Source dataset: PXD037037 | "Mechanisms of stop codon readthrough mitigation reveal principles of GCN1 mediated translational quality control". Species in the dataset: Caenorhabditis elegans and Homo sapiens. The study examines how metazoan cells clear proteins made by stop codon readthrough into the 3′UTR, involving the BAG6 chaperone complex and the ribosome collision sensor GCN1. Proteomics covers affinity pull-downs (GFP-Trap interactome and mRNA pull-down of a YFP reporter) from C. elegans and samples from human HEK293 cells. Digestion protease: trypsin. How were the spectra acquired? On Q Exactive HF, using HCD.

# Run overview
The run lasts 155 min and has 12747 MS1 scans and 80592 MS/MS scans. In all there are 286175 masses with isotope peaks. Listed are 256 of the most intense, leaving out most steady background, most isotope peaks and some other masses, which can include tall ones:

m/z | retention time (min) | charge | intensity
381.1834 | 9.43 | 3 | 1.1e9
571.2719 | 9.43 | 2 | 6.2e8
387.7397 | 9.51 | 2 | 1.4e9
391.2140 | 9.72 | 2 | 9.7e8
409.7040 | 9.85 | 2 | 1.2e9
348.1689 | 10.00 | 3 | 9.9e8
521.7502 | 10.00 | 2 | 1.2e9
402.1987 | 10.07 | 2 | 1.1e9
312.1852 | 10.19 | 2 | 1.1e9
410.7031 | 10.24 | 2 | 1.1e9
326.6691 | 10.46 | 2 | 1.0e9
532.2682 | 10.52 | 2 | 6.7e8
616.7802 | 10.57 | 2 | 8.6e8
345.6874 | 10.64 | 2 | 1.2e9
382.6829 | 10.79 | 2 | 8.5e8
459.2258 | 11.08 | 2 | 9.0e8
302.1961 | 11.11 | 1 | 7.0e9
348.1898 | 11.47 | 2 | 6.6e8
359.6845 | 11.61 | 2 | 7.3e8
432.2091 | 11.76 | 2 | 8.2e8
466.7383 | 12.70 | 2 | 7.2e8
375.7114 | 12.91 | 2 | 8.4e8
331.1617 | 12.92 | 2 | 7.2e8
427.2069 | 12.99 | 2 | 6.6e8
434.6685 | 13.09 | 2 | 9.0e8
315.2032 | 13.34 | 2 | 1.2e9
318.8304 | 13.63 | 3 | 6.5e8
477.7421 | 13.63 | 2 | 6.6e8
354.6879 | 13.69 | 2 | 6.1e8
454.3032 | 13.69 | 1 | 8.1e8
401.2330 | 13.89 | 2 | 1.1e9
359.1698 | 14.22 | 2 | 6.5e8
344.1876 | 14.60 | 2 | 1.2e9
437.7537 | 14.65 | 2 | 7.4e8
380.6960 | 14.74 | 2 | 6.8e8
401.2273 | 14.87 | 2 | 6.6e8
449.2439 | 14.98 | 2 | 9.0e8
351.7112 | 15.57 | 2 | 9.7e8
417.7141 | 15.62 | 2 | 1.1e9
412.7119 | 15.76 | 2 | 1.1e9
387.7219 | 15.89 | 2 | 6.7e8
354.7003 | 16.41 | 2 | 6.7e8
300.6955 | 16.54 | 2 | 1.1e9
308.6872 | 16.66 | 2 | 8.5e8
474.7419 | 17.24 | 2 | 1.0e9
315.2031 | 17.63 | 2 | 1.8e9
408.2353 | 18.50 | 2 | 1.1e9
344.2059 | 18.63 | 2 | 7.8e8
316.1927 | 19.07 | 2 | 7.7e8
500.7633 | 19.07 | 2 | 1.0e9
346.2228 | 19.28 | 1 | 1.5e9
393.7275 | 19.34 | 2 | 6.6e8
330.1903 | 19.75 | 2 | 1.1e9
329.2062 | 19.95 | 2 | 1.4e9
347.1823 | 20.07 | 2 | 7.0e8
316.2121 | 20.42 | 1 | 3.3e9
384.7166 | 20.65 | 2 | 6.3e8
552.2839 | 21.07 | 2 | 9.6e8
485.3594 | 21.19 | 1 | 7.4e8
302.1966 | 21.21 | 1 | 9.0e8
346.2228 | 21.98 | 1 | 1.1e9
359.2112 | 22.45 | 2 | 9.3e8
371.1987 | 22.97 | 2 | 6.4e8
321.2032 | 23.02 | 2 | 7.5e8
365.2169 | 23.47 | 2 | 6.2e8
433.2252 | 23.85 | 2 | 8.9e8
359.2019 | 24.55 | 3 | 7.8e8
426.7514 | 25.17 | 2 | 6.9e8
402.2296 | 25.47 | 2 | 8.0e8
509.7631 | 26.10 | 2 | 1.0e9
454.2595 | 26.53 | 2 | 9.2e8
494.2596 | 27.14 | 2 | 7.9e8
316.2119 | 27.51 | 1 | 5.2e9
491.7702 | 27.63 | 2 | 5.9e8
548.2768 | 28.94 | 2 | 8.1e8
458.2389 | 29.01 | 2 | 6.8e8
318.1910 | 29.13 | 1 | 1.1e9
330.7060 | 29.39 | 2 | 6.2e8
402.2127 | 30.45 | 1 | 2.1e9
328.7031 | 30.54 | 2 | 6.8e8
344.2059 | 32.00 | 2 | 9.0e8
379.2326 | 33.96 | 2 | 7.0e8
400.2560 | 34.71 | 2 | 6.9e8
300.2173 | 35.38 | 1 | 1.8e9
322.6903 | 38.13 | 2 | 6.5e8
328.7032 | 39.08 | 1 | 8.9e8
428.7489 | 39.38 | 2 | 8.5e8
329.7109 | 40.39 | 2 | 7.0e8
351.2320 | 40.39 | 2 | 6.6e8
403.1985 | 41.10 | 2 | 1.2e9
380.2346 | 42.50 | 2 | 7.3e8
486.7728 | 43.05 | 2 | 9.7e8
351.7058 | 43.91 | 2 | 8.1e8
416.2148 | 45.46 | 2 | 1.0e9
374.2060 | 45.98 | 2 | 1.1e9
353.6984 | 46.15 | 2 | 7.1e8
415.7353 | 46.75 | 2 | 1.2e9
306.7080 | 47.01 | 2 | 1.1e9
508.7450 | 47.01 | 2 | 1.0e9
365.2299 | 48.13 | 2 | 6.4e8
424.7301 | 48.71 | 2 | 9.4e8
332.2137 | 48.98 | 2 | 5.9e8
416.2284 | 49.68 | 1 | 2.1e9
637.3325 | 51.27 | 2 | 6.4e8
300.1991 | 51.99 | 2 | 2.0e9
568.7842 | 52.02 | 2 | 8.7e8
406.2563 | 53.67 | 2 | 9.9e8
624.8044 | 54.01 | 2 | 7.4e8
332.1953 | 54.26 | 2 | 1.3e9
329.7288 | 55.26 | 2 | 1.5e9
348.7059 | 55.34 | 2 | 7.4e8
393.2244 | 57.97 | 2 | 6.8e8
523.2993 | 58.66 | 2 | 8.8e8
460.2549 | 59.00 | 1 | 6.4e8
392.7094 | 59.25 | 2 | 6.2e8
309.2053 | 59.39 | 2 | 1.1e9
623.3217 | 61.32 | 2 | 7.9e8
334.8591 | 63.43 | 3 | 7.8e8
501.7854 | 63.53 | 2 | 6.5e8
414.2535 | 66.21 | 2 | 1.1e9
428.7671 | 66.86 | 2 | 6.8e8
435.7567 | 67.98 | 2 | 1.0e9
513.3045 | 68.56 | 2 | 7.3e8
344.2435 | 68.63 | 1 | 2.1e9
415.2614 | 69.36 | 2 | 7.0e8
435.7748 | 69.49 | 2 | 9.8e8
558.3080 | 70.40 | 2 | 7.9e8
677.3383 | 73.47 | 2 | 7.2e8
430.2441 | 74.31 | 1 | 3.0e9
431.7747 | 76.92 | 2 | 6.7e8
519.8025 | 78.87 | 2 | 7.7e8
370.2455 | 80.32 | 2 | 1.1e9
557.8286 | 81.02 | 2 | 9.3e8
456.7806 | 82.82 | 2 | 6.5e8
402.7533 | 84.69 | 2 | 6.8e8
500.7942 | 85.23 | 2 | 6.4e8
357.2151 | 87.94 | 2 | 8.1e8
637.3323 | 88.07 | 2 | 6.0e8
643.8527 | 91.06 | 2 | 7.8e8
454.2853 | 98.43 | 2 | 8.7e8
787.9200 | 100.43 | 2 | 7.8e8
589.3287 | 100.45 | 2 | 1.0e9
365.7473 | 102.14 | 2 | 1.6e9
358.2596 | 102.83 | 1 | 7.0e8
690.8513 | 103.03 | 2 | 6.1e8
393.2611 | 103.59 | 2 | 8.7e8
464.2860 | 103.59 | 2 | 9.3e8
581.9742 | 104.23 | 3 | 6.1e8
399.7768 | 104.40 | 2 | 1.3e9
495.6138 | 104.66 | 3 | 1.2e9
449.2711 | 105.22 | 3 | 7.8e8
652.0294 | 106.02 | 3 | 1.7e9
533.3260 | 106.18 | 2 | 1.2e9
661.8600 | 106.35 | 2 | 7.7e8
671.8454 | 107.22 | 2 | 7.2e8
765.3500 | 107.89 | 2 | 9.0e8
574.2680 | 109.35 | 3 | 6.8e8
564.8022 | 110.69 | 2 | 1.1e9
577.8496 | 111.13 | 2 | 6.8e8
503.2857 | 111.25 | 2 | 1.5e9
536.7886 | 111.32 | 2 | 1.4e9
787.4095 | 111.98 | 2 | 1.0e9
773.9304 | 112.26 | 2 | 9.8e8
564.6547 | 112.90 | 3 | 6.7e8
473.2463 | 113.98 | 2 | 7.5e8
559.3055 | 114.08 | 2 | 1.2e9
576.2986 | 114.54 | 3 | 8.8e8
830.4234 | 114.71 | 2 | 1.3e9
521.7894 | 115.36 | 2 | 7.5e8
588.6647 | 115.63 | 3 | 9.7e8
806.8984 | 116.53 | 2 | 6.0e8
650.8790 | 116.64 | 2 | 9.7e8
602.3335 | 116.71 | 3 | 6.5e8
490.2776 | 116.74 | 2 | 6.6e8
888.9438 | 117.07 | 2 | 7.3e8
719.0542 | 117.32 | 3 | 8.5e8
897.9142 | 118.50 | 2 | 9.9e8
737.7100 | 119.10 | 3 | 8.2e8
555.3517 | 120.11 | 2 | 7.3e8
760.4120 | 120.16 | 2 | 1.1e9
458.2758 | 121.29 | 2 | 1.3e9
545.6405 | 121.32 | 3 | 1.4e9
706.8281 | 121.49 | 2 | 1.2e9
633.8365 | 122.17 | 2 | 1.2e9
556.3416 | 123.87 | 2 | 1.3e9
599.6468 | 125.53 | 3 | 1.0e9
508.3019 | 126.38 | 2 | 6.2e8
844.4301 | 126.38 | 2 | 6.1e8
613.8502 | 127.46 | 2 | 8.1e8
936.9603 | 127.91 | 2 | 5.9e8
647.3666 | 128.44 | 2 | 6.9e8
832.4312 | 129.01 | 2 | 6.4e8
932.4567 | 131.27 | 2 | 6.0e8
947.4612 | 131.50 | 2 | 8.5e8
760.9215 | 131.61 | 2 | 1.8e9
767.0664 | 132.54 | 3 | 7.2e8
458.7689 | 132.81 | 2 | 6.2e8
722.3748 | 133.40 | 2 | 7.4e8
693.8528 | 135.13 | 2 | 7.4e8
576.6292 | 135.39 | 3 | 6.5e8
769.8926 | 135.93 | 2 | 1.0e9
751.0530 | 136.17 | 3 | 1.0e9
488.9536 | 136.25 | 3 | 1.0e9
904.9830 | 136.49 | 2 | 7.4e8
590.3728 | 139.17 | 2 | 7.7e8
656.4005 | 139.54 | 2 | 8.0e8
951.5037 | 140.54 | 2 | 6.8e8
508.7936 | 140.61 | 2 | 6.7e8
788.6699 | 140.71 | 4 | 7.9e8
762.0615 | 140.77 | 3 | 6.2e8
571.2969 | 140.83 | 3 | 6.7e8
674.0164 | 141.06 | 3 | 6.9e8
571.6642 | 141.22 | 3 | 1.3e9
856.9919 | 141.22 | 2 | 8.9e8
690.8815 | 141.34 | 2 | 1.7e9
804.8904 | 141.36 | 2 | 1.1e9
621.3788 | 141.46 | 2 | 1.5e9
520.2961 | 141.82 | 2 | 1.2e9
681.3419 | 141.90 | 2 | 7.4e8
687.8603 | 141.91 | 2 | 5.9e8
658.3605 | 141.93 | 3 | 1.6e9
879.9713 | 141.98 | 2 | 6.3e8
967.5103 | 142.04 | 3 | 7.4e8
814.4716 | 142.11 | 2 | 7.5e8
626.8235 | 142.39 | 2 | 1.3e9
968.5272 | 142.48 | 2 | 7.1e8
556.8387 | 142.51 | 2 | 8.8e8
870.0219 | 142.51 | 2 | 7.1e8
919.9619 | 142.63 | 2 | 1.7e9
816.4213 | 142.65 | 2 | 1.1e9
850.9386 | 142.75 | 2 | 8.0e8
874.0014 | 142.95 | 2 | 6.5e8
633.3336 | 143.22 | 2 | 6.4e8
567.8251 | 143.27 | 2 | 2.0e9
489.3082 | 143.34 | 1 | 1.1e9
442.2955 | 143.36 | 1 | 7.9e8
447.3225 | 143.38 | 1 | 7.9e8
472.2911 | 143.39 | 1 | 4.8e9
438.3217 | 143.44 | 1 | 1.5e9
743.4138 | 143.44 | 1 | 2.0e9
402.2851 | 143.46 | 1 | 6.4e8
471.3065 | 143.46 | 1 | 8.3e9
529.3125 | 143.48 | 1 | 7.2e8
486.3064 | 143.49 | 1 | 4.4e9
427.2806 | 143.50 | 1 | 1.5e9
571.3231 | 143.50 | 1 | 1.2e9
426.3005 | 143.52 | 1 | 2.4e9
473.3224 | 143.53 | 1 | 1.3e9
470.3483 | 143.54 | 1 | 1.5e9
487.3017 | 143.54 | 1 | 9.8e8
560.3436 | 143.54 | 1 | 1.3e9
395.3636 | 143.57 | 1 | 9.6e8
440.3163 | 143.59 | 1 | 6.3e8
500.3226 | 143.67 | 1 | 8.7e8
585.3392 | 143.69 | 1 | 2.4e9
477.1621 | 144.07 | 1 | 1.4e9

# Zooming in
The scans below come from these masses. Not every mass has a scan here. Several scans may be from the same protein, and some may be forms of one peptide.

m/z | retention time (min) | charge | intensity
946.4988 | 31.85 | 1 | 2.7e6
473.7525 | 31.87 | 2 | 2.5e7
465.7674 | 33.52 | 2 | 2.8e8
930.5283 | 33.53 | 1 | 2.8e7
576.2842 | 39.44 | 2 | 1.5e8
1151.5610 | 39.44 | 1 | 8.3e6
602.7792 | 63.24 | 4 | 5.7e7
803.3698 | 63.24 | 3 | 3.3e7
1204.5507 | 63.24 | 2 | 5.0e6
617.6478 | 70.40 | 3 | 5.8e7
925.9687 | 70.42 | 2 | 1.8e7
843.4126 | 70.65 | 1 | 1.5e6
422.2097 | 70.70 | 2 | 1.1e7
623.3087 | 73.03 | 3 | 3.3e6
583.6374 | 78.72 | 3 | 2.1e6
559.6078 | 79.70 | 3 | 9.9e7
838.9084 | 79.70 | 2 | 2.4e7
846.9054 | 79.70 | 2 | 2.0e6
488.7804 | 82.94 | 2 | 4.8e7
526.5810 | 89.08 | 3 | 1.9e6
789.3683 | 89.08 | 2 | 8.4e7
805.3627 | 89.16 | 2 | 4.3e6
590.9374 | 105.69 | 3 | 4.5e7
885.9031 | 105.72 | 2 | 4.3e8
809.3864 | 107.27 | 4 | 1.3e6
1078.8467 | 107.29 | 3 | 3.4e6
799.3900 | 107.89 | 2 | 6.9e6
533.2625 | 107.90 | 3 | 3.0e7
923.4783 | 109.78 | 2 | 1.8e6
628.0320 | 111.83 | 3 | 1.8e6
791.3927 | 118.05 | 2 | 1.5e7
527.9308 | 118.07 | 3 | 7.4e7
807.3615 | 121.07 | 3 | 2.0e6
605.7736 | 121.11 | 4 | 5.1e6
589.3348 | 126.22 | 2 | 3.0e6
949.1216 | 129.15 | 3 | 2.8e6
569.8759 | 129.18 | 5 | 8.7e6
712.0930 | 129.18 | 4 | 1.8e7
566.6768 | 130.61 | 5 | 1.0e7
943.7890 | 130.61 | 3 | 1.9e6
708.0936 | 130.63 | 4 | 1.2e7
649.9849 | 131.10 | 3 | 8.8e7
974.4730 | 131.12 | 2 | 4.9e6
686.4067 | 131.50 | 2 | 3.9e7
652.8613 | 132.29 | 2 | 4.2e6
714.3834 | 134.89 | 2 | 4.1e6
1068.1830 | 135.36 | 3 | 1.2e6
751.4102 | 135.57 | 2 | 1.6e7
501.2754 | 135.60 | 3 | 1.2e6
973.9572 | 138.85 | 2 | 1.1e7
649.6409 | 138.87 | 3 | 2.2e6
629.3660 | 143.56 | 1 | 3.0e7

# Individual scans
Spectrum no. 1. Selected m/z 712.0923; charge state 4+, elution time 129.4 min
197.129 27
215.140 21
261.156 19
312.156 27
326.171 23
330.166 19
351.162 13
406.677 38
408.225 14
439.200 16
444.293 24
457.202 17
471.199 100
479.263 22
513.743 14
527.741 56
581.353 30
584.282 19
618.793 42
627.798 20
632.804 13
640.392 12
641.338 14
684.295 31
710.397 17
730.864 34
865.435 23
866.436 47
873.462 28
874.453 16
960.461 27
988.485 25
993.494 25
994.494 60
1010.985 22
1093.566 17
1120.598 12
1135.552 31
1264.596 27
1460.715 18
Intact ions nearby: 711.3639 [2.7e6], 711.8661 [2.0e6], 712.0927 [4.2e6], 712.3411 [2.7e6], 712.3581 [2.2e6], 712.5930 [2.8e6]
Leading candidate: M[Oxidation]NREHQELLSMPVEFDYEHGLVR (confident, 99%)
What each peak is:
y4	444.293
y5	581.353
y6	710.397
y7	873.462
y8	988.485
y8+++	330.166
y9	1135.552
y10	1264.596
y10++	632.804
y12	1460.715
y12++	730.864
b5	684.295
b6++	406.677
b7++	471.199
b8++	527.741
b9++	584.282
b10++	627.798
b10-H2O++	618.793
PV internal	197.129
PVE internal	326.171

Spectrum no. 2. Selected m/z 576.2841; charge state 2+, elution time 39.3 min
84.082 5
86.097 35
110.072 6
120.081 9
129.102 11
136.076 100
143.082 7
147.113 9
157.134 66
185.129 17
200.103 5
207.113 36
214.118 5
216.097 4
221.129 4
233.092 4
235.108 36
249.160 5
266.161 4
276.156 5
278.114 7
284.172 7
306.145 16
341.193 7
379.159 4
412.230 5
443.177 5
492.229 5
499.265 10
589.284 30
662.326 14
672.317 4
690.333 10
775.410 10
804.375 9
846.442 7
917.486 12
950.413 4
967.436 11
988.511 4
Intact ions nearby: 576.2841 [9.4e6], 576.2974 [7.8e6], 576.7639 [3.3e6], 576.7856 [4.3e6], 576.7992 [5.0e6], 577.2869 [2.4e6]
Leading candidate: AIYNTPSEEK (confident, 99%)
What each peak is:
y1	147.113
y2	276.156
y4	492.229
y5	589.284
y6	690.333
y7	804.375
y8	967.436
b2	185.129
y1-H2O	129.102
y6-H2O	672.317
y8-NH3	950.413
a2	157.134
NT internal	216.097
YN internal	278.114
YNT internal	379.159
PSEE internal	443.177
Imm-K-NH3	84.082
Imm-L/I	86.097
Imm-Y	136.076
Apparently also in the isolation window: YAAALYSAGHK (2+, m/z 576.30): b2 235.108, y2 284.172, b3 306.145, y3 341.193, y4 412.230, y5 499.265, y6 662.326, y7 775.410, y9 917.486

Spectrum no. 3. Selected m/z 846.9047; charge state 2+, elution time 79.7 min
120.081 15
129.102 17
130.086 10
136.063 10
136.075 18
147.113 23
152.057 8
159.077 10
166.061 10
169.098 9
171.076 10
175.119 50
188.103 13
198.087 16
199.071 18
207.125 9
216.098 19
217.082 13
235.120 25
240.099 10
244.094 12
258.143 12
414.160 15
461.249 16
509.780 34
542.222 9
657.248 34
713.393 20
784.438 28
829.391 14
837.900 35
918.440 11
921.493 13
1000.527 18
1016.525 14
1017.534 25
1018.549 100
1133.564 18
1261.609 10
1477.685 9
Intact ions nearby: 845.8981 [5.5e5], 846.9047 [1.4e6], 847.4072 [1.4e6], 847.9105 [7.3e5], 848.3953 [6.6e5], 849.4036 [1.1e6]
Leading candidate: no confident match

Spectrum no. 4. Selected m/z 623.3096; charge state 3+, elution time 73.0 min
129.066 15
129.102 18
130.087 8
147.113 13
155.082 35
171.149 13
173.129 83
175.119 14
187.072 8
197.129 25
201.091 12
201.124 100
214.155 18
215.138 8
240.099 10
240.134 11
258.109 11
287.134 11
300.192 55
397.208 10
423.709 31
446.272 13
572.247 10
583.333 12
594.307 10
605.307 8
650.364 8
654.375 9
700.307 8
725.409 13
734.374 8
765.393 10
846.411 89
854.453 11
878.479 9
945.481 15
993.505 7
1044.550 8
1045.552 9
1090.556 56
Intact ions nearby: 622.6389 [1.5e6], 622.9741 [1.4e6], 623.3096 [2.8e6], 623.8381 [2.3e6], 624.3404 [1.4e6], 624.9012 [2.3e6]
Leading candidate: unassigned

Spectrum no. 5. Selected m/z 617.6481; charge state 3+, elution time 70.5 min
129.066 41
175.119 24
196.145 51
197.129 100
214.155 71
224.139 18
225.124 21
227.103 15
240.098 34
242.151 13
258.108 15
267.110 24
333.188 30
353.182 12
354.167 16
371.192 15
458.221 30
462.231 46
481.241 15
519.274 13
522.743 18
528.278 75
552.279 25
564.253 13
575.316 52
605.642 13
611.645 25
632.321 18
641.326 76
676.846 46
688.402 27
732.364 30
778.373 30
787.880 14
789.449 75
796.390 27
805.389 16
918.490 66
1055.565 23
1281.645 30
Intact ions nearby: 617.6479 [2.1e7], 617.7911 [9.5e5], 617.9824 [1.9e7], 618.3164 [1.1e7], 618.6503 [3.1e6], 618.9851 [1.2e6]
Leading candidate: QIEQAPEHETLLEASR (confident, 99%)
What each peak is:
y1	175.119
y3	333.188
y4	462.231
y5	575.316
y6	688.402
y7	789.449
y8	918.490
y9++	528.278
y11	1281.645
y11++	641.326
y12++	676.846
y14++	805.389
b2	242.151
b3	371.192
b7	796.390
y9-H2O++	519.274
y11-H2O++	632.321
y13-NH3++	732.364
b2-H2O	224.139
b2-NH3	225.124
b3-H2O	353.182
b3-NH3	354.167
b4-H2O	481.241
b5-H2O	552.279
b7-H2O	778.373
b8-H2O++	458.221
b9-H2O++	522.743
a2	214.155
precursor-H2O+++	611.645
PE internal	227.103
EQ-H2O internal	240.098
EQ internal	258.108
EH internal	267.110

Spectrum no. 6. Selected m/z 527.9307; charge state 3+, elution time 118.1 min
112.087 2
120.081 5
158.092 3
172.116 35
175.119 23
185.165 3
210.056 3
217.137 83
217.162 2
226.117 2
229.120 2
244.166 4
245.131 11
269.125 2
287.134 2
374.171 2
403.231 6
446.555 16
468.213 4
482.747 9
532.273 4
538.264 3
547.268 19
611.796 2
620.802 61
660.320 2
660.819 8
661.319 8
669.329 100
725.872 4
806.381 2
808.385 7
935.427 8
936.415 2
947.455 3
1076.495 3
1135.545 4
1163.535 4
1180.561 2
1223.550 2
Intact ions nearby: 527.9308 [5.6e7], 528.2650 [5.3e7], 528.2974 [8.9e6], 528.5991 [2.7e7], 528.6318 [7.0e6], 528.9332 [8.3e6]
Leading candidate: MLPFERFEEVER (confident, 99%)
What each peak is:
y1	175.119
y3	403.231
y4	532.273
y5	661.319
y6	808.385
y7++	482.747
y8++	547.268
y9++	620.802
y10++	669.329
y10+++	446.555
y11++	725.872
b2	245.131
y1-NH3	158.092
y2-NH3	287.134
y7-NH3	947.455
y8-NH3	1076.495
y8-H2O++	538.264
y9-H2O++	611.796
y10-H2O++	660.320
y10-NH3++	660.819
a2	217.137
EV internal	229.120
PFE internal	374.171
PFERFE internal	806.381
Imm-R-NH3	112.087
Imm-F	120.081

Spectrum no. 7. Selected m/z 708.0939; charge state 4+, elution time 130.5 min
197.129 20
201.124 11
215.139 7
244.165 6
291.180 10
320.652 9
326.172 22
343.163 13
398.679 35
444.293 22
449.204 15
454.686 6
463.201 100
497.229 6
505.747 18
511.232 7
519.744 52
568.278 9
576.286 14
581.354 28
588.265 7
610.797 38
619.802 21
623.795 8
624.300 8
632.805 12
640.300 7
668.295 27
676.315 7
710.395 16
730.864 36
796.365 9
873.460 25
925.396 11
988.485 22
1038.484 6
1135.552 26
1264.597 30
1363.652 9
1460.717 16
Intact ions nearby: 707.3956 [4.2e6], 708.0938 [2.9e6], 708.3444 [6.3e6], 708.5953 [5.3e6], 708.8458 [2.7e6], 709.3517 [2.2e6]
Relative to scan 1, the neutral mass is about 15.99 Da lighter. The peaks in common include that scan's y6, y7, y8, y9, y10, y10++, y12 and y12++. Shifted by that mass, divided by the ion's charge: scan 1's b5 to 668.295, b6++ to 398.679, b7++ to 463.201, b8++ to 519.744, b9++ to 576.286.
Leading candidate: MNREHQELLSMPVEFDYEHGLVR (confident, 99%)
What each peak is:
y4	444.293
y5	581.354
y5++	291.180
y6	710.395
y7	873.460
y8	988.485
y9	1135.552
y9++	568.278
y10	1264.597
y10++	632.805
y12	1460.717
y12++	730.864
b5	668.295
b6++	398.679
b7	925.396
b7++	463.201
b8	1038.484
b8++	519.744
b9++	576.286
b10++	619.802
y10-H2O++	623.795
b7-NH3++	454.686
b8-NH3++	511.232
b10-H2O++	610.797
b11-H2O++	676.315
a5	640.300
PV internal	197.129
LS internal	201.124
PVE internal	326.172
PVEFD internal	588.265
y10-H2O++ 13C	624.300

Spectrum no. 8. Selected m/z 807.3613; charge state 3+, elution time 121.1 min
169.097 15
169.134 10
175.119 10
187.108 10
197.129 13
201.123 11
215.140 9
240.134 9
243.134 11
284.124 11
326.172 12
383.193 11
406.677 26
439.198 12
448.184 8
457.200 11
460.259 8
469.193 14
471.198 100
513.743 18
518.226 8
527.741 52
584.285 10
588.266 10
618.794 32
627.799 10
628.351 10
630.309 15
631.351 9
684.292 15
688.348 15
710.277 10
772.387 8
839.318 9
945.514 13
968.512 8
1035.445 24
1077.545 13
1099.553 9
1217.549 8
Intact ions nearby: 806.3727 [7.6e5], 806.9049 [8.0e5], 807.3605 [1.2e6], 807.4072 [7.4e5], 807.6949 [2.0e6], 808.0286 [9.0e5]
Relative to scan 1, this peptide measures about 425.28 Da lighter. Recurring here: that scan's b5, b6++, b7++, b8++, b9++ and b10++. Shifted by that mass, divided by the ion's charge: that scan's y7 to 448.184 (y3 here), y9 to 710.277 (y5 here), y10 to 839.318 (y6 here), y12 to 1035.445 (y8 here), y12++ to 518.226 (y8++ here).
Leading candidate: M[Oxidation]NREHQELLSMPVEFDYEH (fairly confident, 95%)
What each peak is:
y3	448.184
y5	710.277
y6	839.318
y8	1035.445
y8++	518.226
b5	684.292
b6++	406.677
b7++	471.198
b8++	527.741
b9++	584.285
b10++	627.799
b10-H2O++	618.794
PV-CO internal	169.134
PV internal	197.129
LS internal	201.123
EL-CO internal	215.140
EL internal	243.134
PVE internal	326.172
PVEFD internal	588.266

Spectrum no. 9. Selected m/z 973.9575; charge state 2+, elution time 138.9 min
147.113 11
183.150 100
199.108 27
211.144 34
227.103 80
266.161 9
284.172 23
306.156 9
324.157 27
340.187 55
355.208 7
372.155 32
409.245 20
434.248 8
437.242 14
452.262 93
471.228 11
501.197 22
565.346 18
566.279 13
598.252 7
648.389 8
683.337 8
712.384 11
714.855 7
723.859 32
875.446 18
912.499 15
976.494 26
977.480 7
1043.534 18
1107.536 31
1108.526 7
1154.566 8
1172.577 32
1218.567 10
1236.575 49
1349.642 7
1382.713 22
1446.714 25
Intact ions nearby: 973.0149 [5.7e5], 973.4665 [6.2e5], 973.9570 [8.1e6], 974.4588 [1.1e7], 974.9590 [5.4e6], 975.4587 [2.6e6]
Leading candidate: [Gln->pyro-Glu]-QYPEPIEMTYM[Oxidation]LPAHK (confident, 99%)
What each peak is:
y1	147.113
y2	284.172
y3	355.208
y4	452.262
y5	565.346
y6	712.384
y7	875.446
y8	976.494
y9	1107.536
y10	1236.575
y12	1446.714
y12++	723.859
b3	372.155
b4	501.197
b5	598.252
y2-H2O	266.161
y4-H2O	434.248
y8-CH4SO	912.499
y9-CH4SO	1043.534
y10-CH4SO	1172.577
y10-H2O	1218.567
y12-CH4SO	1382.713
y12-H2O++	714.855
PI-CO internal	183.150
PE-CO internal	199.108
PI internal	211.144
PE internal	227.103
PAH internal	306.156
PEP internal	324.157
EPI internal	340.187
PEPI internal	437.242
PIEM internal	471.228
PEPIE internal	566.279

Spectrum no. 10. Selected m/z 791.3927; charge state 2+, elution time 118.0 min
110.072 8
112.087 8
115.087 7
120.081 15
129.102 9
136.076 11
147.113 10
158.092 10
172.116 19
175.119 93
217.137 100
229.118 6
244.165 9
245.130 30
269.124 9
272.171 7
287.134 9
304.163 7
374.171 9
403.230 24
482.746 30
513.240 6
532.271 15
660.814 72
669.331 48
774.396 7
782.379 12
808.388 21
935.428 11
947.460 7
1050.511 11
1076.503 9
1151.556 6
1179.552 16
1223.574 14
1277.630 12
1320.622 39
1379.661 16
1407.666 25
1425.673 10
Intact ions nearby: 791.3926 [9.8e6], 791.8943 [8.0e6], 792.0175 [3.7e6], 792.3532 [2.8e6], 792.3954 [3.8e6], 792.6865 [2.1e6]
Same neutral mass as scan 6, at another charge and at about the same time. The peaks in common include that scan's b2, y1, y3, y4, y6, y7++ and y10++.
Leading candidate: MLPFERFEEVER (confident, 99%)
What each peak is:
y1	175.119
y2	304.163
y3	403.230
y4	532.271
y6	808.388
y7++	482.746
y10++	669.331
b2	245.130
b6	774.396
b8	1050.511
b9	1179.552
b11	1407.666
y1-NH3	158.092
y2-NH3	287.134
y7-NH3	947.460
y8-NH3	1076.503
y9-NH3	1223.574
y10-NH3	1320.622
y10-NH3++	660.814
a2	217.137
a9	1151.556
a11	1379.661
precursor-H2O++	782.379
EV internal	229.118
PFE internal	374.171
Imm-R-NH3	112.087
Imm-F	120.081

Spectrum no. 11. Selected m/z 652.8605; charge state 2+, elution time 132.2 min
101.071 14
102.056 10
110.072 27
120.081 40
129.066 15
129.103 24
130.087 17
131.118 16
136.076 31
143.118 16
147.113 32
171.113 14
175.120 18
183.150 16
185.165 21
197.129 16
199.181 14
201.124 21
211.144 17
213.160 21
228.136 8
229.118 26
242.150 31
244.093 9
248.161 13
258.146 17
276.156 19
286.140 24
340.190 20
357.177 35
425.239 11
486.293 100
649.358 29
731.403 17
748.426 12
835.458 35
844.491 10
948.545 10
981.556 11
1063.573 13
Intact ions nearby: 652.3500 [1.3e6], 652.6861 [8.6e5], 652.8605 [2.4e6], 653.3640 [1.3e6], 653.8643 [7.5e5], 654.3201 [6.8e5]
Leading candidate: AGLDLSVYPLEK (confident, 99%)
What each peak is:
y1	147.113
y2	276.156
y4	486.293
y5	649.358
y6	748.426
y7	835.458
y8	948.545
y9	1063.573
b2	129.066
b3	242.150
b4	357.177
y1-H2O	129.103
y1-NH3	130.087
y2-H2O	258.146
y6-NH3	731.403
a2	101.071
GL-CO internal	143.118
GL internal	171.113
PL-CO internal	183.150
LS internal	201.124
PL internal	211.144
LD internal	229.118
GLD internal	286.140
PLE internal	340.190
Imm-E	102.056
Imm-Y	136.076

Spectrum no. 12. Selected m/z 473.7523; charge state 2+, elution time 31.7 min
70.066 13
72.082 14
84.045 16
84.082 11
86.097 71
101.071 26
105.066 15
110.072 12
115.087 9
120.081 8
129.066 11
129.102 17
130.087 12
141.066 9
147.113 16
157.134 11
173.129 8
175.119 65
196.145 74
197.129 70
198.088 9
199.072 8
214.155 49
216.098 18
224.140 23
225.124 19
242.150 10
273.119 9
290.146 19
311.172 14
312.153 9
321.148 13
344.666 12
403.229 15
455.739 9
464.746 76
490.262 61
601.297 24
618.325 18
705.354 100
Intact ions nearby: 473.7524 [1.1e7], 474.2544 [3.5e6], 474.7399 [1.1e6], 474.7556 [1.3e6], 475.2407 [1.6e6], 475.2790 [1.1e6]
Leading candidate: QLSQSLDR (confident, 99%)
What each peak is:
y1	175.119
y2	290.146
y3	403.229
y4	490.262
y5	618.325
y6	705.354
b2	242.150
y2-NH3	273.119
y5-NH3	601.297
y6-NH3++	344.666
b2-H2O	224.140
b2-NH3	225.124
b3-H2O	311.172
b3-NH3	312.153
a1	101.071
a2	214.155
precursor-H2O++	464.746
SQ-H2O internal	198.088
SQ internal	216.098
Imm-Q-NH3	84.045
Imm-L/I	86.097

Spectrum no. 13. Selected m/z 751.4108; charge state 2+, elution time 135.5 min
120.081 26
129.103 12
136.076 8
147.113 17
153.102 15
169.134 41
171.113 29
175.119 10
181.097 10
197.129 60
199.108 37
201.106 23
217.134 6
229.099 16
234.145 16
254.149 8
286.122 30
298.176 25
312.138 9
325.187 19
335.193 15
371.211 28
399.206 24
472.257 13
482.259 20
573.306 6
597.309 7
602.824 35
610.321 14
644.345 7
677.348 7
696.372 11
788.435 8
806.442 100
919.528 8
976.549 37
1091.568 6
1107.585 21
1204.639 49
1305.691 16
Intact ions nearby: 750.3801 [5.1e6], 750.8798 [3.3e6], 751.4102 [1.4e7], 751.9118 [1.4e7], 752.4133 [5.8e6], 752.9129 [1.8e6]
Leading candidate: VPTPMGLPVQFTSK (confident, 99%)
What each peak is:
y1	147.113
y2	234.145
y3	335.193
y4	482.259
y5	610.321
y7	806.442
y8	919.528
y9	976.549
y10	1107.585
y11	1204.639
y11++	602.824
y12	1305.691
b2	197.129
b3	298.176
b7	696.372
y1-H2O	129.103
y7-H2O	788.435
y12-H2O++	644.345
a2	169.134
GL internal	171.113
PT-H2O internal	181.097
PT internal	199.108
PM-CO internal	201.106
PM internal	229.099
PMG internal	286.122
PVQ internal	325.187
PMGL internal	399.206
PVQF internal	472.257
PVQFT internal	573.306
PTPMGL internal	597.309
Imm-F	120.081

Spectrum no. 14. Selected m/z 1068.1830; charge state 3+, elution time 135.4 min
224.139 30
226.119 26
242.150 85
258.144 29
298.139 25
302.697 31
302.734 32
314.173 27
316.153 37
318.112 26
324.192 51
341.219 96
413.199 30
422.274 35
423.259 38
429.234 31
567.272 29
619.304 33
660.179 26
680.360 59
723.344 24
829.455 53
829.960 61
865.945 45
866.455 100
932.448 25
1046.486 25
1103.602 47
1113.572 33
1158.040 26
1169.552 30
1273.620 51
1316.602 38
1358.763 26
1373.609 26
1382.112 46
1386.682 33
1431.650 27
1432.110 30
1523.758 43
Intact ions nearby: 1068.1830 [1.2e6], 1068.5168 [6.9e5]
Leading candidate: QLVVMGEMNYGENTIHININGQQSQEQK (fairly confident, 90%)
What each peak is:
y5	619.304
y8	932.448
y9	1046.486
y11	1273.620
y12	1386.682
y13	1523.758
y20++	1158.040
y23++	1316.602
y24++	1382.112
y25++	1431.650
b2	242.150
b3	341.219
y2-NH3	258.144
y24-NH3++	1373.609
b2-H2O	224.139
b3-NH3	324.192
b4-H2O	422.274
b4-NH3	423.259
MGE internal	318.112

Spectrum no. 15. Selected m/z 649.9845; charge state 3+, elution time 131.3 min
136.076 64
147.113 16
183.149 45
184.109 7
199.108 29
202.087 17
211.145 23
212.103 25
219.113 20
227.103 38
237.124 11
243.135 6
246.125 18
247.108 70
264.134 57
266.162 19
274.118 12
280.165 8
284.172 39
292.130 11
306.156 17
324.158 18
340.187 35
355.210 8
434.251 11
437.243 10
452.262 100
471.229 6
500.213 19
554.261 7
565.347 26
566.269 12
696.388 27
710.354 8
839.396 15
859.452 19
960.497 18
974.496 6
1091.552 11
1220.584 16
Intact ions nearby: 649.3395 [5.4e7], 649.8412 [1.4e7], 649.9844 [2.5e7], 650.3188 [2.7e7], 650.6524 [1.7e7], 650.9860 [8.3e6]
Relative to scan 9, this peptide measures about 1.03 Da heavier. Recurring here: that scan's y1, y2, y3, y4 and y5.
Leading candidate: QYPEPIEMTYMLPAHK (confident, 99%)
What each peak is:
y1	147.113
y2	284.172
y3	355.210
y4	452.262
y5	565.347
y6	696.388
y7	859.452
y8	960.497
y10	1220.584
b2	292.130
y2-H2O	266.162
y4-H2O	434.251
y6-NH3++	340.187
b2-H2O	274.118
b4-H2O	500.213
b6-H2O	710.354
b7-H2O	839.396
a2	264.134
PI-CO internal	183.149
PE-CO internal	199.108
PI internal	211.145
PE internal	227.103
IE internal	243.135
PAH internal	306.156
PEP internal	324.158
PEPI internal	437.243
PIEM internal	471.229
Imm-Y	136.076

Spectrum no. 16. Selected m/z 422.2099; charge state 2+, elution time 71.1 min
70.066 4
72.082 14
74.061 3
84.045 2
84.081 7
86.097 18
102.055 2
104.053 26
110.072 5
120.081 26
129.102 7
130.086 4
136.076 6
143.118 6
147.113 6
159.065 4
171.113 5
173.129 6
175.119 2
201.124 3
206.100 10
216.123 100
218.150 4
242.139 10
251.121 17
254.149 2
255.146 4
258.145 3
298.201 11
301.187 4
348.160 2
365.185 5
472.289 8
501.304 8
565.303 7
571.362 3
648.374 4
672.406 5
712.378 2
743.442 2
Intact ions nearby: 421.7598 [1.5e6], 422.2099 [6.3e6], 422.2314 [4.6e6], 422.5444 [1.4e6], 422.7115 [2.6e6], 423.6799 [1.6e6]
Leading candidate: MFSLM[Oxidation]AK (confident, 99%)
What each peak is:
y1	147.113
y2	218.150
y3	365.185
y5	565.303
y1-H2O	129.102
y1-NH3	130.086
y2-NH3	201.124
y3-CH4SO	301.187
y3-NH3	348.160
y5-CH4SO	501.304
y6-CH4SO	648.374
a2	251.121
Imm-K-NH3	84.081
Imm-L/I	86.097
Imm-M	104.053
Imm-F	120.081

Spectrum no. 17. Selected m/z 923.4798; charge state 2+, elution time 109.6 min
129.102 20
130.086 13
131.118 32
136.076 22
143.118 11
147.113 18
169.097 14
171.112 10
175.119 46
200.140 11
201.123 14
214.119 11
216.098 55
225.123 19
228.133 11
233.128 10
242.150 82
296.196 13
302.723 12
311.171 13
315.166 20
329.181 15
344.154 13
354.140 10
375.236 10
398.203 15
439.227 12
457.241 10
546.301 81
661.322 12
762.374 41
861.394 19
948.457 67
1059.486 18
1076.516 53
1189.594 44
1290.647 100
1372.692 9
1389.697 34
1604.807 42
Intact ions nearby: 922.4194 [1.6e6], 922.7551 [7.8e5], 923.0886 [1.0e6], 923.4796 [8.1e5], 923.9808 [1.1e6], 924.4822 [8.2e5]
Leading candidate: LQSQVTLQWTDGNTVR (confident, 99%)
What each peak is:
y1	175.119
y3	375.236
y5	546.301
y6	661.322
y7	762.374
y8	948.457
y9	1076.516
y10	1189.594
y11	1290.647
y12	1389.697
y14	1604.807
b2	242.150
b3	329.181
b4	457.241
y9-NH3	1059.486
y12-NH3	1372.692
b2-NH3	225.123
b3-H2O	311.171
b4-H2O	439.227
QV-CO internal	200.140
VT internal	201.123
QS internal	216.098
QV internal	228.133
SQV internal	315.166
QSQ internal	344.154

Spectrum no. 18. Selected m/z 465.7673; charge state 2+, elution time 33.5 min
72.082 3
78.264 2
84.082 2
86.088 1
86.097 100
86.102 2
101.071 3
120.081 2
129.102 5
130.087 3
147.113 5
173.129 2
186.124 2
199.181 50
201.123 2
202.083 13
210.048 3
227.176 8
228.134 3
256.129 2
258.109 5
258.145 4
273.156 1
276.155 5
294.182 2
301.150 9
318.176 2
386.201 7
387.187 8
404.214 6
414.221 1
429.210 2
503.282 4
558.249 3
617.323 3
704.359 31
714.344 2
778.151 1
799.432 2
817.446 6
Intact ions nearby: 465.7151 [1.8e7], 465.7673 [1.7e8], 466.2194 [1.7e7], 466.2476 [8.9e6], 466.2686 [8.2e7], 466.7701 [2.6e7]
Leading candidate: LLSNVQEK (confident, 99%)
What each peak is:
y1	147.113
y2	276.155
y3	404.214
y4	503.282
y5	617.323
y6	704.359
y7	817.446
b2	227.176
y1-H2O	129.102
y1-NH3	130.087
y2-H2O	258.145
y3-H2O	386.201
y3-NH3	387.187
y7-H2O	799.432
a2	199.181
LS-CO internal	173.129
LS internal	201.123
SN internal	202.083
VQ internal	228.134
QE internal	258.109
SNV internal	301.150
SNVQ internal	429.210
Imm-V	72.082
Imm-K-NH3	84.082
Imm-L/I	86.097
Imm-Q	101.071

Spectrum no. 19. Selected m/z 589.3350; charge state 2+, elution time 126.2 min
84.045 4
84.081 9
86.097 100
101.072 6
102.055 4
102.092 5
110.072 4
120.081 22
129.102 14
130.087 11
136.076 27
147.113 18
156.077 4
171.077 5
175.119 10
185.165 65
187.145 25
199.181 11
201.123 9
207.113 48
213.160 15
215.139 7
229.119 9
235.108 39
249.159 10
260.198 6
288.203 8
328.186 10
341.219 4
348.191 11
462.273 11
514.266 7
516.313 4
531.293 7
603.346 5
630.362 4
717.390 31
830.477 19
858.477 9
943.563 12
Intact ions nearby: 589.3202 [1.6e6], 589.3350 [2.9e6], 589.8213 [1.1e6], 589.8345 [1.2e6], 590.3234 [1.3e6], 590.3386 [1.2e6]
Leading candidate: SFLINSVELR (confident, 99%)
What each peak is:
y1	175.119
y2	288.203
y4	516.313
y5	603.346
y6	717.390
y7	830.477
y8	943.563
b2	235.108
b3	348.191
a2	207.113
VE-CO internal	201.123
VE internal	229.119
LIN internal	341.219
Imm-E-H2O	84.045
Imm-L/I	86.097
Imm-E	102.055
Imm-F	120.081

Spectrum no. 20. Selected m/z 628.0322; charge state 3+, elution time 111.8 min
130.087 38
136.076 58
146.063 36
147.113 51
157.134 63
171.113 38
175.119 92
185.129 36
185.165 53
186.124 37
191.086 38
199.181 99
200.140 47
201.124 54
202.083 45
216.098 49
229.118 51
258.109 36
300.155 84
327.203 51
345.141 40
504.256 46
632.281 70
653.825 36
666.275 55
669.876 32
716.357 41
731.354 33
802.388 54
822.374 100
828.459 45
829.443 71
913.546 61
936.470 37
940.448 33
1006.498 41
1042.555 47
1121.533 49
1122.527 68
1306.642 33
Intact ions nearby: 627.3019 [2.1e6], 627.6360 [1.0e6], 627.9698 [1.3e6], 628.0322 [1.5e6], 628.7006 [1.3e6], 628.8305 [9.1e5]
Leading candidate: LLSNVQEK[Carbamidomethyl]GLEQIVVR (doubtful, 35%)
What each peak is:
y1	175.119
y8	913.546
y14++	828.459
y11-NH3++	669.876
a2	199.181

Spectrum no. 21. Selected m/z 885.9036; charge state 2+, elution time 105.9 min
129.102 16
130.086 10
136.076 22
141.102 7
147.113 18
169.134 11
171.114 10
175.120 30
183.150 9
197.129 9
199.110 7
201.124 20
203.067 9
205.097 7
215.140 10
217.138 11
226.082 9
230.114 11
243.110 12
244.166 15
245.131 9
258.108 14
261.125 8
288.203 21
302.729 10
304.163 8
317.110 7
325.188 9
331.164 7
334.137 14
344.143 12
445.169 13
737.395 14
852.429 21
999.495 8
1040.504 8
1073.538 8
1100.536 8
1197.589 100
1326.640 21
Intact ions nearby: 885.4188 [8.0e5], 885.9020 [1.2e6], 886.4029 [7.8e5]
Leading candidate: SDNQEPTFSFTNVER (confident, 99%)
What each peak is:
y1	175.120
y2	304.163
y7	852.429
y8	999.495
y9	1100.536
y10	1197.589
y11	1326.640
b2	203.067
b3	317.110
b4	445.169

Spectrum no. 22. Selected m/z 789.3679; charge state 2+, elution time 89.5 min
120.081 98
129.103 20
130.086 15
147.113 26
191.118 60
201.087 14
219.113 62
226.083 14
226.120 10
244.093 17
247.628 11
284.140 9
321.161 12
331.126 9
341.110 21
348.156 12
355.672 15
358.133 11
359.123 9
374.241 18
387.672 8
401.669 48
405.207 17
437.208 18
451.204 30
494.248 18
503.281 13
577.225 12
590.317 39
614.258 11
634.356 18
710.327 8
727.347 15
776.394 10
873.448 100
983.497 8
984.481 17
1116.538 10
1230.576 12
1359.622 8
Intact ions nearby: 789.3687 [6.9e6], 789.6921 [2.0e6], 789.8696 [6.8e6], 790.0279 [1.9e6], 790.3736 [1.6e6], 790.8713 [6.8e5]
Leading candidate: FAENDQPWSENIK (confident, 99%)
What each peak is:
y1	147.113
y3	374.241
y4	503.281
y5	590.317
y6	776.394
y7	873.448
y9	1116.538
y10	1230.576
y11	1359.622
b2	219.113
b3	348.156
b5	577.225
y1-H2O	129.103
y1-NH3	130.086
y8-H2O	983.497
y8-NH3	984.481
a2	191.118
AE internal	201.087
EN-H2O internal	226.083
QP internal	226.120
EN internal	244.093
PW internal	284.140
SEN internal	331.126
END-H2O internal	341.110
END internal	359.123
PWSEN internal	614.258
PWSENI internal	727.347
Imm-F	120.081

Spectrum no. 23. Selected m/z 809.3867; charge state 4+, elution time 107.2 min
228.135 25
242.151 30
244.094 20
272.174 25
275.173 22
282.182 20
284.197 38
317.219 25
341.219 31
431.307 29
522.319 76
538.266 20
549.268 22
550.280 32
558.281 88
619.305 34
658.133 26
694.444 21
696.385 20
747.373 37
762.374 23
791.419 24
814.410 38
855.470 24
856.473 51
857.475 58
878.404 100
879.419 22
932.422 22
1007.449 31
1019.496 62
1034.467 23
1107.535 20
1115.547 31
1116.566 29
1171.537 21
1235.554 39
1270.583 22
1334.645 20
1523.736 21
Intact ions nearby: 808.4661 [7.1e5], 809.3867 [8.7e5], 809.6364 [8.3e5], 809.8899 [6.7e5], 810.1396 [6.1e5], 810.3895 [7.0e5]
Relative to scan 14, the neutral mass is about 31.99 Da heavier. Shared peaks include that scan's b2, b3, y5 and y13.
Leading candidate: QLVVM[Oxidation]GEM[Oxidation]NYGENTIHININGQQSQEQK (fairly confident, 90%)
What each peak is:
y2	275.173
y5	619.305
y6	747.373
y13	1523.736
y13++	762.374
y18++	1019.496
y24+++	932.422
b2	242.151
b3	341.219
b9	1034.467
b21-H2O++	1171.537
b22-H2O++	1235.554

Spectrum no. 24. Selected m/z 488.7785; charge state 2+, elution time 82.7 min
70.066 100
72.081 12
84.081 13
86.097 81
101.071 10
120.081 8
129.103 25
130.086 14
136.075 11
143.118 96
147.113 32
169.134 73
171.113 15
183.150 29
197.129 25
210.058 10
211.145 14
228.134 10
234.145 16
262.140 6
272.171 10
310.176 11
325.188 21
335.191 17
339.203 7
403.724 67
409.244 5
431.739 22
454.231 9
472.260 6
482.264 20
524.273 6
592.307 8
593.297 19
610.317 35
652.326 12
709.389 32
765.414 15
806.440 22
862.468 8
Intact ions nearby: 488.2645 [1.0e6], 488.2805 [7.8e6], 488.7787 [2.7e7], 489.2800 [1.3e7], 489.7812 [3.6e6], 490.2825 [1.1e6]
Relative to scan 13, this peptide measures about 525.26 Da lighter. Shared peaks include scan 13's y1, y2, y3, y4, y5 and y7. Moved by the same mass: that scan's b7 to 171.113 (b2 here).
Leading candidate: GLPVQFTSK (confident, 99%)
What each peak is:
y1	147.113
y2	234.145
y3	335.191
y4	482.264
y5	610.317
y6	709.389
y7	806.440
y7++	403.724
b2	171.113
y1-H2O	129.103
y1-NH3	130.086
y5-H2O	592.307
y5-NH3	593.297
a2	143.118
PV-CO internal	169.134
LP-CO internal	183.150
PV internal	197.129
LP internal	211.145
VQ internal	228.134
PVQ internal	325.188
Imm-P	70.066
Imm-V	72.081
Imm-K-NH3	84.081
Imm-L/I	86.097
Imm-Q	101.071
Imm-F	120.081

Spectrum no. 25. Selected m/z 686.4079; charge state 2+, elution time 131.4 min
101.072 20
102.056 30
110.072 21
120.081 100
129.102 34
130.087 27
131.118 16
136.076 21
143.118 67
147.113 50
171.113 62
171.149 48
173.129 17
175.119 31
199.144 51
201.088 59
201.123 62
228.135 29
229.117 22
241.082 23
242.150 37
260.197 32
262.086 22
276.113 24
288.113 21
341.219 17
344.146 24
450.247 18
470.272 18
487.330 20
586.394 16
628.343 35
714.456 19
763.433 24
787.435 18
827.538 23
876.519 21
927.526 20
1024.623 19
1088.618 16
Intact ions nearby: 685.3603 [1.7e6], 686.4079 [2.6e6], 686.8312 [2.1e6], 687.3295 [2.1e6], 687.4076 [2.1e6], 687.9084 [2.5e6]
Leading candidate: AVINM[Oxidation]LQVNILK (confident, 99%)
What each peak is:
y1	147.113
y2	260.197
y4	487.330
y5	586.394
y6	714.456
y7	827.538
y9	1088.618
b2	171.113
y1-H2O	129.102
y1-NH3	130.087
y9-CH4SO	1024.623
a2	143.118
LQV internal	341.219
Imm-Q	101.072

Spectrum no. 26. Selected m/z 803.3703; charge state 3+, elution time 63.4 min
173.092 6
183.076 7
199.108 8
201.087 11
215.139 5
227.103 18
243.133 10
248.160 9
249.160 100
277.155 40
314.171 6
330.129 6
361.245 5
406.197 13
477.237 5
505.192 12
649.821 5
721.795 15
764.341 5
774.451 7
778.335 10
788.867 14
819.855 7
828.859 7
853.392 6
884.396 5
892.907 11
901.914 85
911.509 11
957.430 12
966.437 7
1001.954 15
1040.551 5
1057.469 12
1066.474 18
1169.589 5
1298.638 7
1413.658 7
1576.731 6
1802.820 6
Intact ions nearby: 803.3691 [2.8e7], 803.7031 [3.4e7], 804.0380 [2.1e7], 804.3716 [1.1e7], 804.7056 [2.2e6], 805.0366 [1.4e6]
Leading candidate: YLEAEPEYDEEEHREQITK (confident, 99%)
What each peak is:
y2	248.160
y3	361.245
y6	774.451
y7	911.509
y8	1040.551
y9	1169.589
y10	1298.638
y10++	649.821
y11	1413.658
y12	1576.731
y12++	788.867
y13++	853.392
y14	1802.820
y14++	901.914
y15++	966.437
y16++	1001.954
y17++	1066.474
b2	277.155
b3	406.197
b4	477.237
y14-H2O++	892.907
y15-H2O++	957.430
y17-H2O++	1057.469
a2	249.160
EA-CO internal	173.092
EA-H2O internal	183.076
EP-CO internal	199.108
EA internal	201.087
IT internal	215.139
EP internal	227.103
LE internal	243.133
LEA internal	314.171
EAE internal	330.129
PEYD internal	505.192

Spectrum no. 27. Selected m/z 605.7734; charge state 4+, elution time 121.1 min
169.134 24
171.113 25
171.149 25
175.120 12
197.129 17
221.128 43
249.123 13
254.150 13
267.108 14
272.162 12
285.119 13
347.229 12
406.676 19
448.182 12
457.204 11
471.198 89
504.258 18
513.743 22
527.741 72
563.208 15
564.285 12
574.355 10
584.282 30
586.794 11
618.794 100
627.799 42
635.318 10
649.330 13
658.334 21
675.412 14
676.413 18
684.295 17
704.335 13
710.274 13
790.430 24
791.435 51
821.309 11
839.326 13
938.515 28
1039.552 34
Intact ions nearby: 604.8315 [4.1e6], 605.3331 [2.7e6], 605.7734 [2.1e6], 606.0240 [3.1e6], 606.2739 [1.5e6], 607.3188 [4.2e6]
The same neutral mass as scan 8, at another charge and at about the same time. The peaks in common include that scan's b6++, b7++, b8++, b9++, b10++, y3, y5 and y6.
Leading candidate: M[Oxidation]NREHQELLSMPVEFDYEH (fairly confident, 90%); else MNREH[Oxidation]QELLSMPVEFDYEH (doubtful, 5%)
What each peak is (best match):
y2	285.119
y3	448.182
y4	563.208
y5	710.274
y6	839.326
b6++	406.676
b7++	471.198
b8++	527.741
b9++	584.282
b10++	627.799
y2-H2O	267.108
y6-H2O	821.309
b10-H2O++	618.794
PV-CO internal	169.134
PV internal	197.129

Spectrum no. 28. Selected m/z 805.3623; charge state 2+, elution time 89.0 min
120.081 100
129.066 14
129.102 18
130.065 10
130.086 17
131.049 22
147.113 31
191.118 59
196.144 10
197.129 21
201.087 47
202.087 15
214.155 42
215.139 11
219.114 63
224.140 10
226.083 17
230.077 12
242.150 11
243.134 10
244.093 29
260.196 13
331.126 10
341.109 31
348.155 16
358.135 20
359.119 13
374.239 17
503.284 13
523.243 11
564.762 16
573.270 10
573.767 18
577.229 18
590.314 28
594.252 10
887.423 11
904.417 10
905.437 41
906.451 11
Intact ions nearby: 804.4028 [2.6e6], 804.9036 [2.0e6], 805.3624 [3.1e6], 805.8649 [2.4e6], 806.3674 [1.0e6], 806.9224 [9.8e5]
Against scan 22, this peptide measures about 31.99 Da heavier. The peaks in common include scan 22's b2, b3, b5, y1, y3, y4 and y5. Shifted by that mass: scan 22's y7 to 905.437.
Leading candidate: FAENDQPW[Dioxidation]SENIK (fairly confident, 90%)
What each peak is:
y1	147.113
y2	260.196
y3	374.239
y4	503.284
y5	590.314
y7	905.437
b2	219.114
b3	348.155
b5	577.229
y1-H2O	129.102
y1-NH3	130.086
y7-H2O	887.423
a2	191.118
AE internal	201.087
EN-H2O internal	226.083
ND internal	230.077
EN internal	244.093
SEN internal	331.126
END-H2O internal	341.109
NDQ internal	358.135
END internal	359.119
Imm-F	120.081

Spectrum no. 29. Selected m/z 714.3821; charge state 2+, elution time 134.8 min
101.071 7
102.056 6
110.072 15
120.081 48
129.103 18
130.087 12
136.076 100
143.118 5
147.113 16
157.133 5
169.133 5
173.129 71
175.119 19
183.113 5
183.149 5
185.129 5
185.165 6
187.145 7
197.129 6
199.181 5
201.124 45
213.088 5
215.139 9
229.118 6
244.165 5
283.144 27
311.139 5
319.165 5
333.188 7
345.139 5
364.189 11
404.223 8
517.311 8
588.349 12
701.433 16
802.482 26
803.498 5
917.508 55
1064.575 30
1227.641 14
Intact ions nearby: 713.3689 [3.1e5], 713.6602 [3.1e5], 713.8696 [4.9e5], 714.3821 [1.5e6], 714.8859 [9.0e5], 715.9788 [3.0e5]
Leading candidate: SIYFN[Deamidated]TLALAGTR (confident, 99%)
What each peak is:
y1	175.119
y3	333.188
y4	404.223
y5	517.311
y6	588.349
y7	701.433
y8	802.482
y9	917.508
y10	1064.575
y11	1227.641
b2	201.124
b3	364.189
b2-H2O	183.113
a2	173.129
LA-CO internal	157.133
LA internal	185.129
TL-CO internal	187.145
TL-H2O internal	197.129
TL internal	215.139
YF-CO internal	283.144
YF internal	311.139
Imm-F	120.081
Imm-Y	136.076

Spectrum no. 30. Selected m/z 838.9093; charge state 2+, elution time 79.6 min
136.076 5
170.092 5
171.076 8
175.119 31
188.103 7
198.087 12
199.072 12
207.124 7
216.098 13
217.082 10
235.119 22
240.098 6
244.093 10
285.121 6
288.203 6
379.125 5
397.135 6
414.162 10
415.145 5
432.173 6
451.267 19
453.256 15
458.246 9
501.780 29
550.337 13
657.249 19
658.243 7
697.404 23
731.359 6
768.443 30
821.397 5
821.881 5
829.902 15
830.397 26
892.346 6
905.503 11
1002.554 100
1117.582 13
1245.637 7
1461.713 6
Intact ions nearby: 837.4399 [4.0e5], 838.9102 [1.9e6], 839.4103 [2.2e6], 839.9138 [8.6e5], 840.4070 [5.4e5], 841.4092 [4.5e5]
Leading candidate: QSSEQDPHAFVYIR (confident, 99%)
What each peak is:
y1	175.119
y2	288.203
y3	451.267
y4	550.337
y5	697.404
y6	768.443
y7	905.503
y7++	453.256
y8	1002.554
y8++	501.780
y9	1117.582
y10	1245.637
y12	1461.713
y12++	731.359
b2	216.098
b4	432.173
b2-H2O	198.087
b2-NH3	199.072
b3-H2O	285.121
b4-H2O	414.162
b4-NH3	415.145
b6-H2O	657.249
b8-NH3	892.346
a2	188.103
precursor-H2O++	829.902
precursor-NH3++	830.397
PH-CO internal	207.124
SE internal	217.082
PH internal	235.119
QD internal	244.093
Imm-Y	136.076

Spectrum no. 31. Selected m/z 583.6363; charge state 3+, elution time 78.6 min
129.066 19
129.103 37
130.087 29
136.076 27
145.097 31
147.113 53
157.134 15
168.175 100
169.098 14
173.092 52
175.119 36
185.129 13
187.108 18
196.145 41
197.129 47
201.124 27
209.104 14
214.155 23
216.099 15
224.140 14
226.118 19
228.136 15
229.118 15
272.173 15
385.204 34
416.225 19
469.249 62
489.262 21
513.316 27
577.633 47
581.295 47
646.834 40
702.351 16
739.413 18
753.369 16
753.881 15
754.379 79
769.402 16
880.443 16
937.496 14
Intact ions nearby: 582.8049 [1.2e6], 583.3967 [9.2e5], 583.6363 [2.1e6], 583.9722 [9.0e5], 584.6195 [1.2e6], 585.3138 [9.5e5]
Leading candidate: unassigned

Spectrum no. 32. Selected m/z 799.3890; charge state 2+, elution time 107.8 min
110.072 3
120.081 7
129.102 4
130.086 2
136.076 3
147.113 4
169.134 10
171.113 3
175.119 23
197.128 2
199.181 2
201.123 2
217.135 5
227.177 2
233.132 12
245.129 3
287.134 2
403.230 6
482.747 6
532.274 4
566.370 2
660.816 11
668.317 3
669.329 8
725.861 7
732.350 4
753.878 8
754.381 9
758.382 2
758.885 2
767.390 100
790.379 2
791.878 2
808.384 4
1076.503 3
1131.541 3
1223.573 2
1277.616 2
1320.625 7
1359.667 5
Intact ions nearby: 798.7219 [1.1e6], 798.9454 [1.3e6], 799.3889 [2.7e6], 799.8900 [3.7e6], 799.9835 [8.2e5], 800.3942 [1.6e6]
Against scan 10, the neutral mass is about 15.99 Da heavier. Shared peaks include scan 10's y1, y3, y4, y6, y7++ and y10++.
Leading candidate: M[Oxidation]LPFERFEEVER (confident, 99%)
What each peak is:
y1	175.119
y3	403.230
y4	532.274
y6	808.384
y7++	482.747
y10++	669.329
y2-NH3	287.134
y8-NH3	1076.503
y9-NH3	1223.573
y10-NH3	1320.625
y10-NH3++	660.816
b2-CH4SO	197.128
b9-CH4SO	1131.541
b11-CH4SO	1359.667
a2	233.132
precursor-CH4SO++	767.390
Imm-F	120.081

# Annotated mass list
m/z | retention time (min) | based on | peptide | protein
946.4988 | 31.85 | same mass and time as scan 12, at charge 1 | QLSQSLDR | vit-6
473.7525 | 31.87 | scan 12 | QLSQSLDR | vit-6
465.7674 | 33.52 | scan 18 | LLSNVQEK | vit-6
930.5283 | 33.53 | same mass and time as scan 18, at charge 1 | LLSNVQEK | vit-6
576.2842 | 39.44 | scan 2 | AIYNTPSEEK | vit-6
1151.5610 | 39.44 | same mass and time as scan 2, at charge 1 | AIYNTPSEEK | vit-6
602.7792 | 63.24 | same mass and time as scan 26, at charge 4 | YLEAEPEYDEEEHREQITK | vit-6
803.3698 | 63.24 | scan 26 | YLEAEPEYDEEEHREQITK | vit-6
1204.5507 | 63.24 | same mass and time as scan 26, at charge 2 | YLEAEPEYDEEEHREQITK | vit-6
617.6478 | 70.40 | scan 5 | QIEQAPEHETLLEASR | vit-6
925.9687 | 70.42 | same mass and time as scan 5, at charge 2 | QIEQAPEHETLLEASR | vit-6
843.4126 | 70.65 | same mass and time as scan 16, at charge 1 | MFSLM[Oxidation]AK | vit-6
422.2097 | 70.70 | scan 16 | MFSLM[Oxidation]AK | vit-6
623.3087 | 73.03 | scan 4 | not assigned | -
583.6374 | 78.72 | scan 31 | not assigned | -
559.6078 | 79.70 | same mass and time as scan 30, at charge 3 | QSSEQDPHAFVYIR | vit-6
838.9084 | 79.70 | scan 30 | QSSEQDPHAFVYIR | vit-6
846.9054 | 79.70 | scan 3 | not assigned | -
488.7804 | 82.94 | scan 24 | GLPVQFTSK | vit-6
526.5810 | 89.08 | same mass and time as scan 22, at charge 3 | FAENDQPWSENIK | vit-6
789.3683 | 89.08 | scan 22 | FAENDQPWSENIK | vit-6
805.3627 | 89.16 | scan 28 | FAENDQPW[Dioxidation]SENIK | vit-6
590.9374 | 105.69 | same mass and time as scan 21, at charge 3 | SDNQEPTFSFTNVER | vit-6
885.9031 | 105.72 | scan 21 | SDNQEPTFSFTNVER | vit-6
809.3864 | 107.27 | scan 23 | QLVVM[Oxidation]GEM[Oxidation]NYGENTIHININGQQSQEQK | vit-6
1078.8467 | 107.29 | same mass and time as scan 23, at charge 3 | QLVVM[Oxidation]GEM[Oxidation]NYGENTIHININGQQSQEQK | vit-6
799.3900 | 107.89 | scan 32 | M[Oxidation]LPFERFEEVER | vit-6
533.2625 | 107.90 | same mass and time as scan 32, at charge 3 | M[Oxidation]LPFERFEEVER | vit-6
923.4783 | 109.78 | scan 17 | LQSQVTLQWTDGNTVR | vit-6
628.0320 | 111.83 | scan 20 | LLSNVQEK[Carbamidomethyl]GLEQIVVR (only a guess) | vit-6, if the peptide is right
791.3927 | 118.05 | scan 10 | MLPFERFEEVER | vit-6
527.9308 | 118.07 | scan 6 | MLPFERFEEVER | vit-6
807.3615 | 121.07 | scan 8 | M[Oxidation]NREHQELLSMPVEFDYEH | vit-6
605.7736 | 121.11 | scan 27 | M[Oxidation]NREHQELLSMPVEFDYEH (site uncertain) | vit-6
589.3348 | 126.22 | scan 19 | SFLINSVELR | vit-6
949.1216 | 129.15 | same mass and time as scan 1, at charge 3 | M[Oxidation]NREHQELLSMPVEFDYEHGLVR | vit-6
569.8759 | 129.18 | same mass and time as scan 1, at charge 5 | M[Oxidation]NREHQELLSMPVEFDYEHGLVR | vit-6
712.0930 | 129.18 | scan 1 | M[Oxidation]NREHQELLSMPVEFDYEHGLVR | vit-6
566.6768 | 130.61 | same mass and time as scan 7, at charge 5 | MNREHQELLSMPVEFDYEHGLVR | vit-6
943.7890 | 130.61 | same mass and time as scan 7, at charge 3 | MNREHQELLSMPVEFDYEHGLVR | vit-6
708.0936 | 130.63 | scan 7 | MNREHQELLSMPVEFDYEHGLVR | vit-6
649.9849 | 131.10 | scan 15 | QYPEPIEMTYMLPAHK | vit-6
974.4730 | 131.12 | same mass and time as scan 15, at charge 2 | QYPEPIEMTYMLPAHK | vit-6
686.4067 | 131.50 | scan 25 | AVINM[Oxidation]LQVNILK | vit-6
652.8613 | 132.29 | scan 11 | AGLDLSVYPLEK | vit-6
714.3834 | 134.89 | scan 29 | SIYFN[Deamidated]TLALAGTR | vit-6
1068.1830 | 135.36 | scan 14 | QLVVMGEMNYGENTIHININGQQSQEQK | vit-6
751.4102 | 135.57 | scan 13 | VPTPMGLPVQFTSK | vit-6
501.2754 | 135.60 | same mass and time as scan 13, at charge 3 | VPTPMGLPVQFTSK | vit-6
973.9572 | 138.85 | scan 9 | [Gln->pyro-Glu]-QYPEPIEMTYM[Oxidation]LPAHK | vit-6
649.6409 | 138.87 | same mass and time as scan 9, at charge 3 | [Gln->pyro-Glu]-QYPEPIEMTYM[Oxidation]LPAHK | vit-6
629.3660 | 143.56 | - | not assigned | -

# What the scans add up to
- Scans 1, 2, 5, 6, 7, 8, 9, 10, 11, 12, 13, 14, 15, 16, 17, 18, 19, 21, 22, 23, 24, 25, 26, 27, 28, 29, 30 and 32: 21 peptides of Vitellogenin-6 (vit-6, P18948). These scans cover residues 64-79, 99-133, 137-149, 151-162, 172-186, 259-268, 353-359, 410-422, 546-557, 749-756, 791-804, 863-876, 959-968, 990-1013, 1082-1100, 1173-1200 and 1205-1220 of its 1651 residues. Scan 20 may belong here too.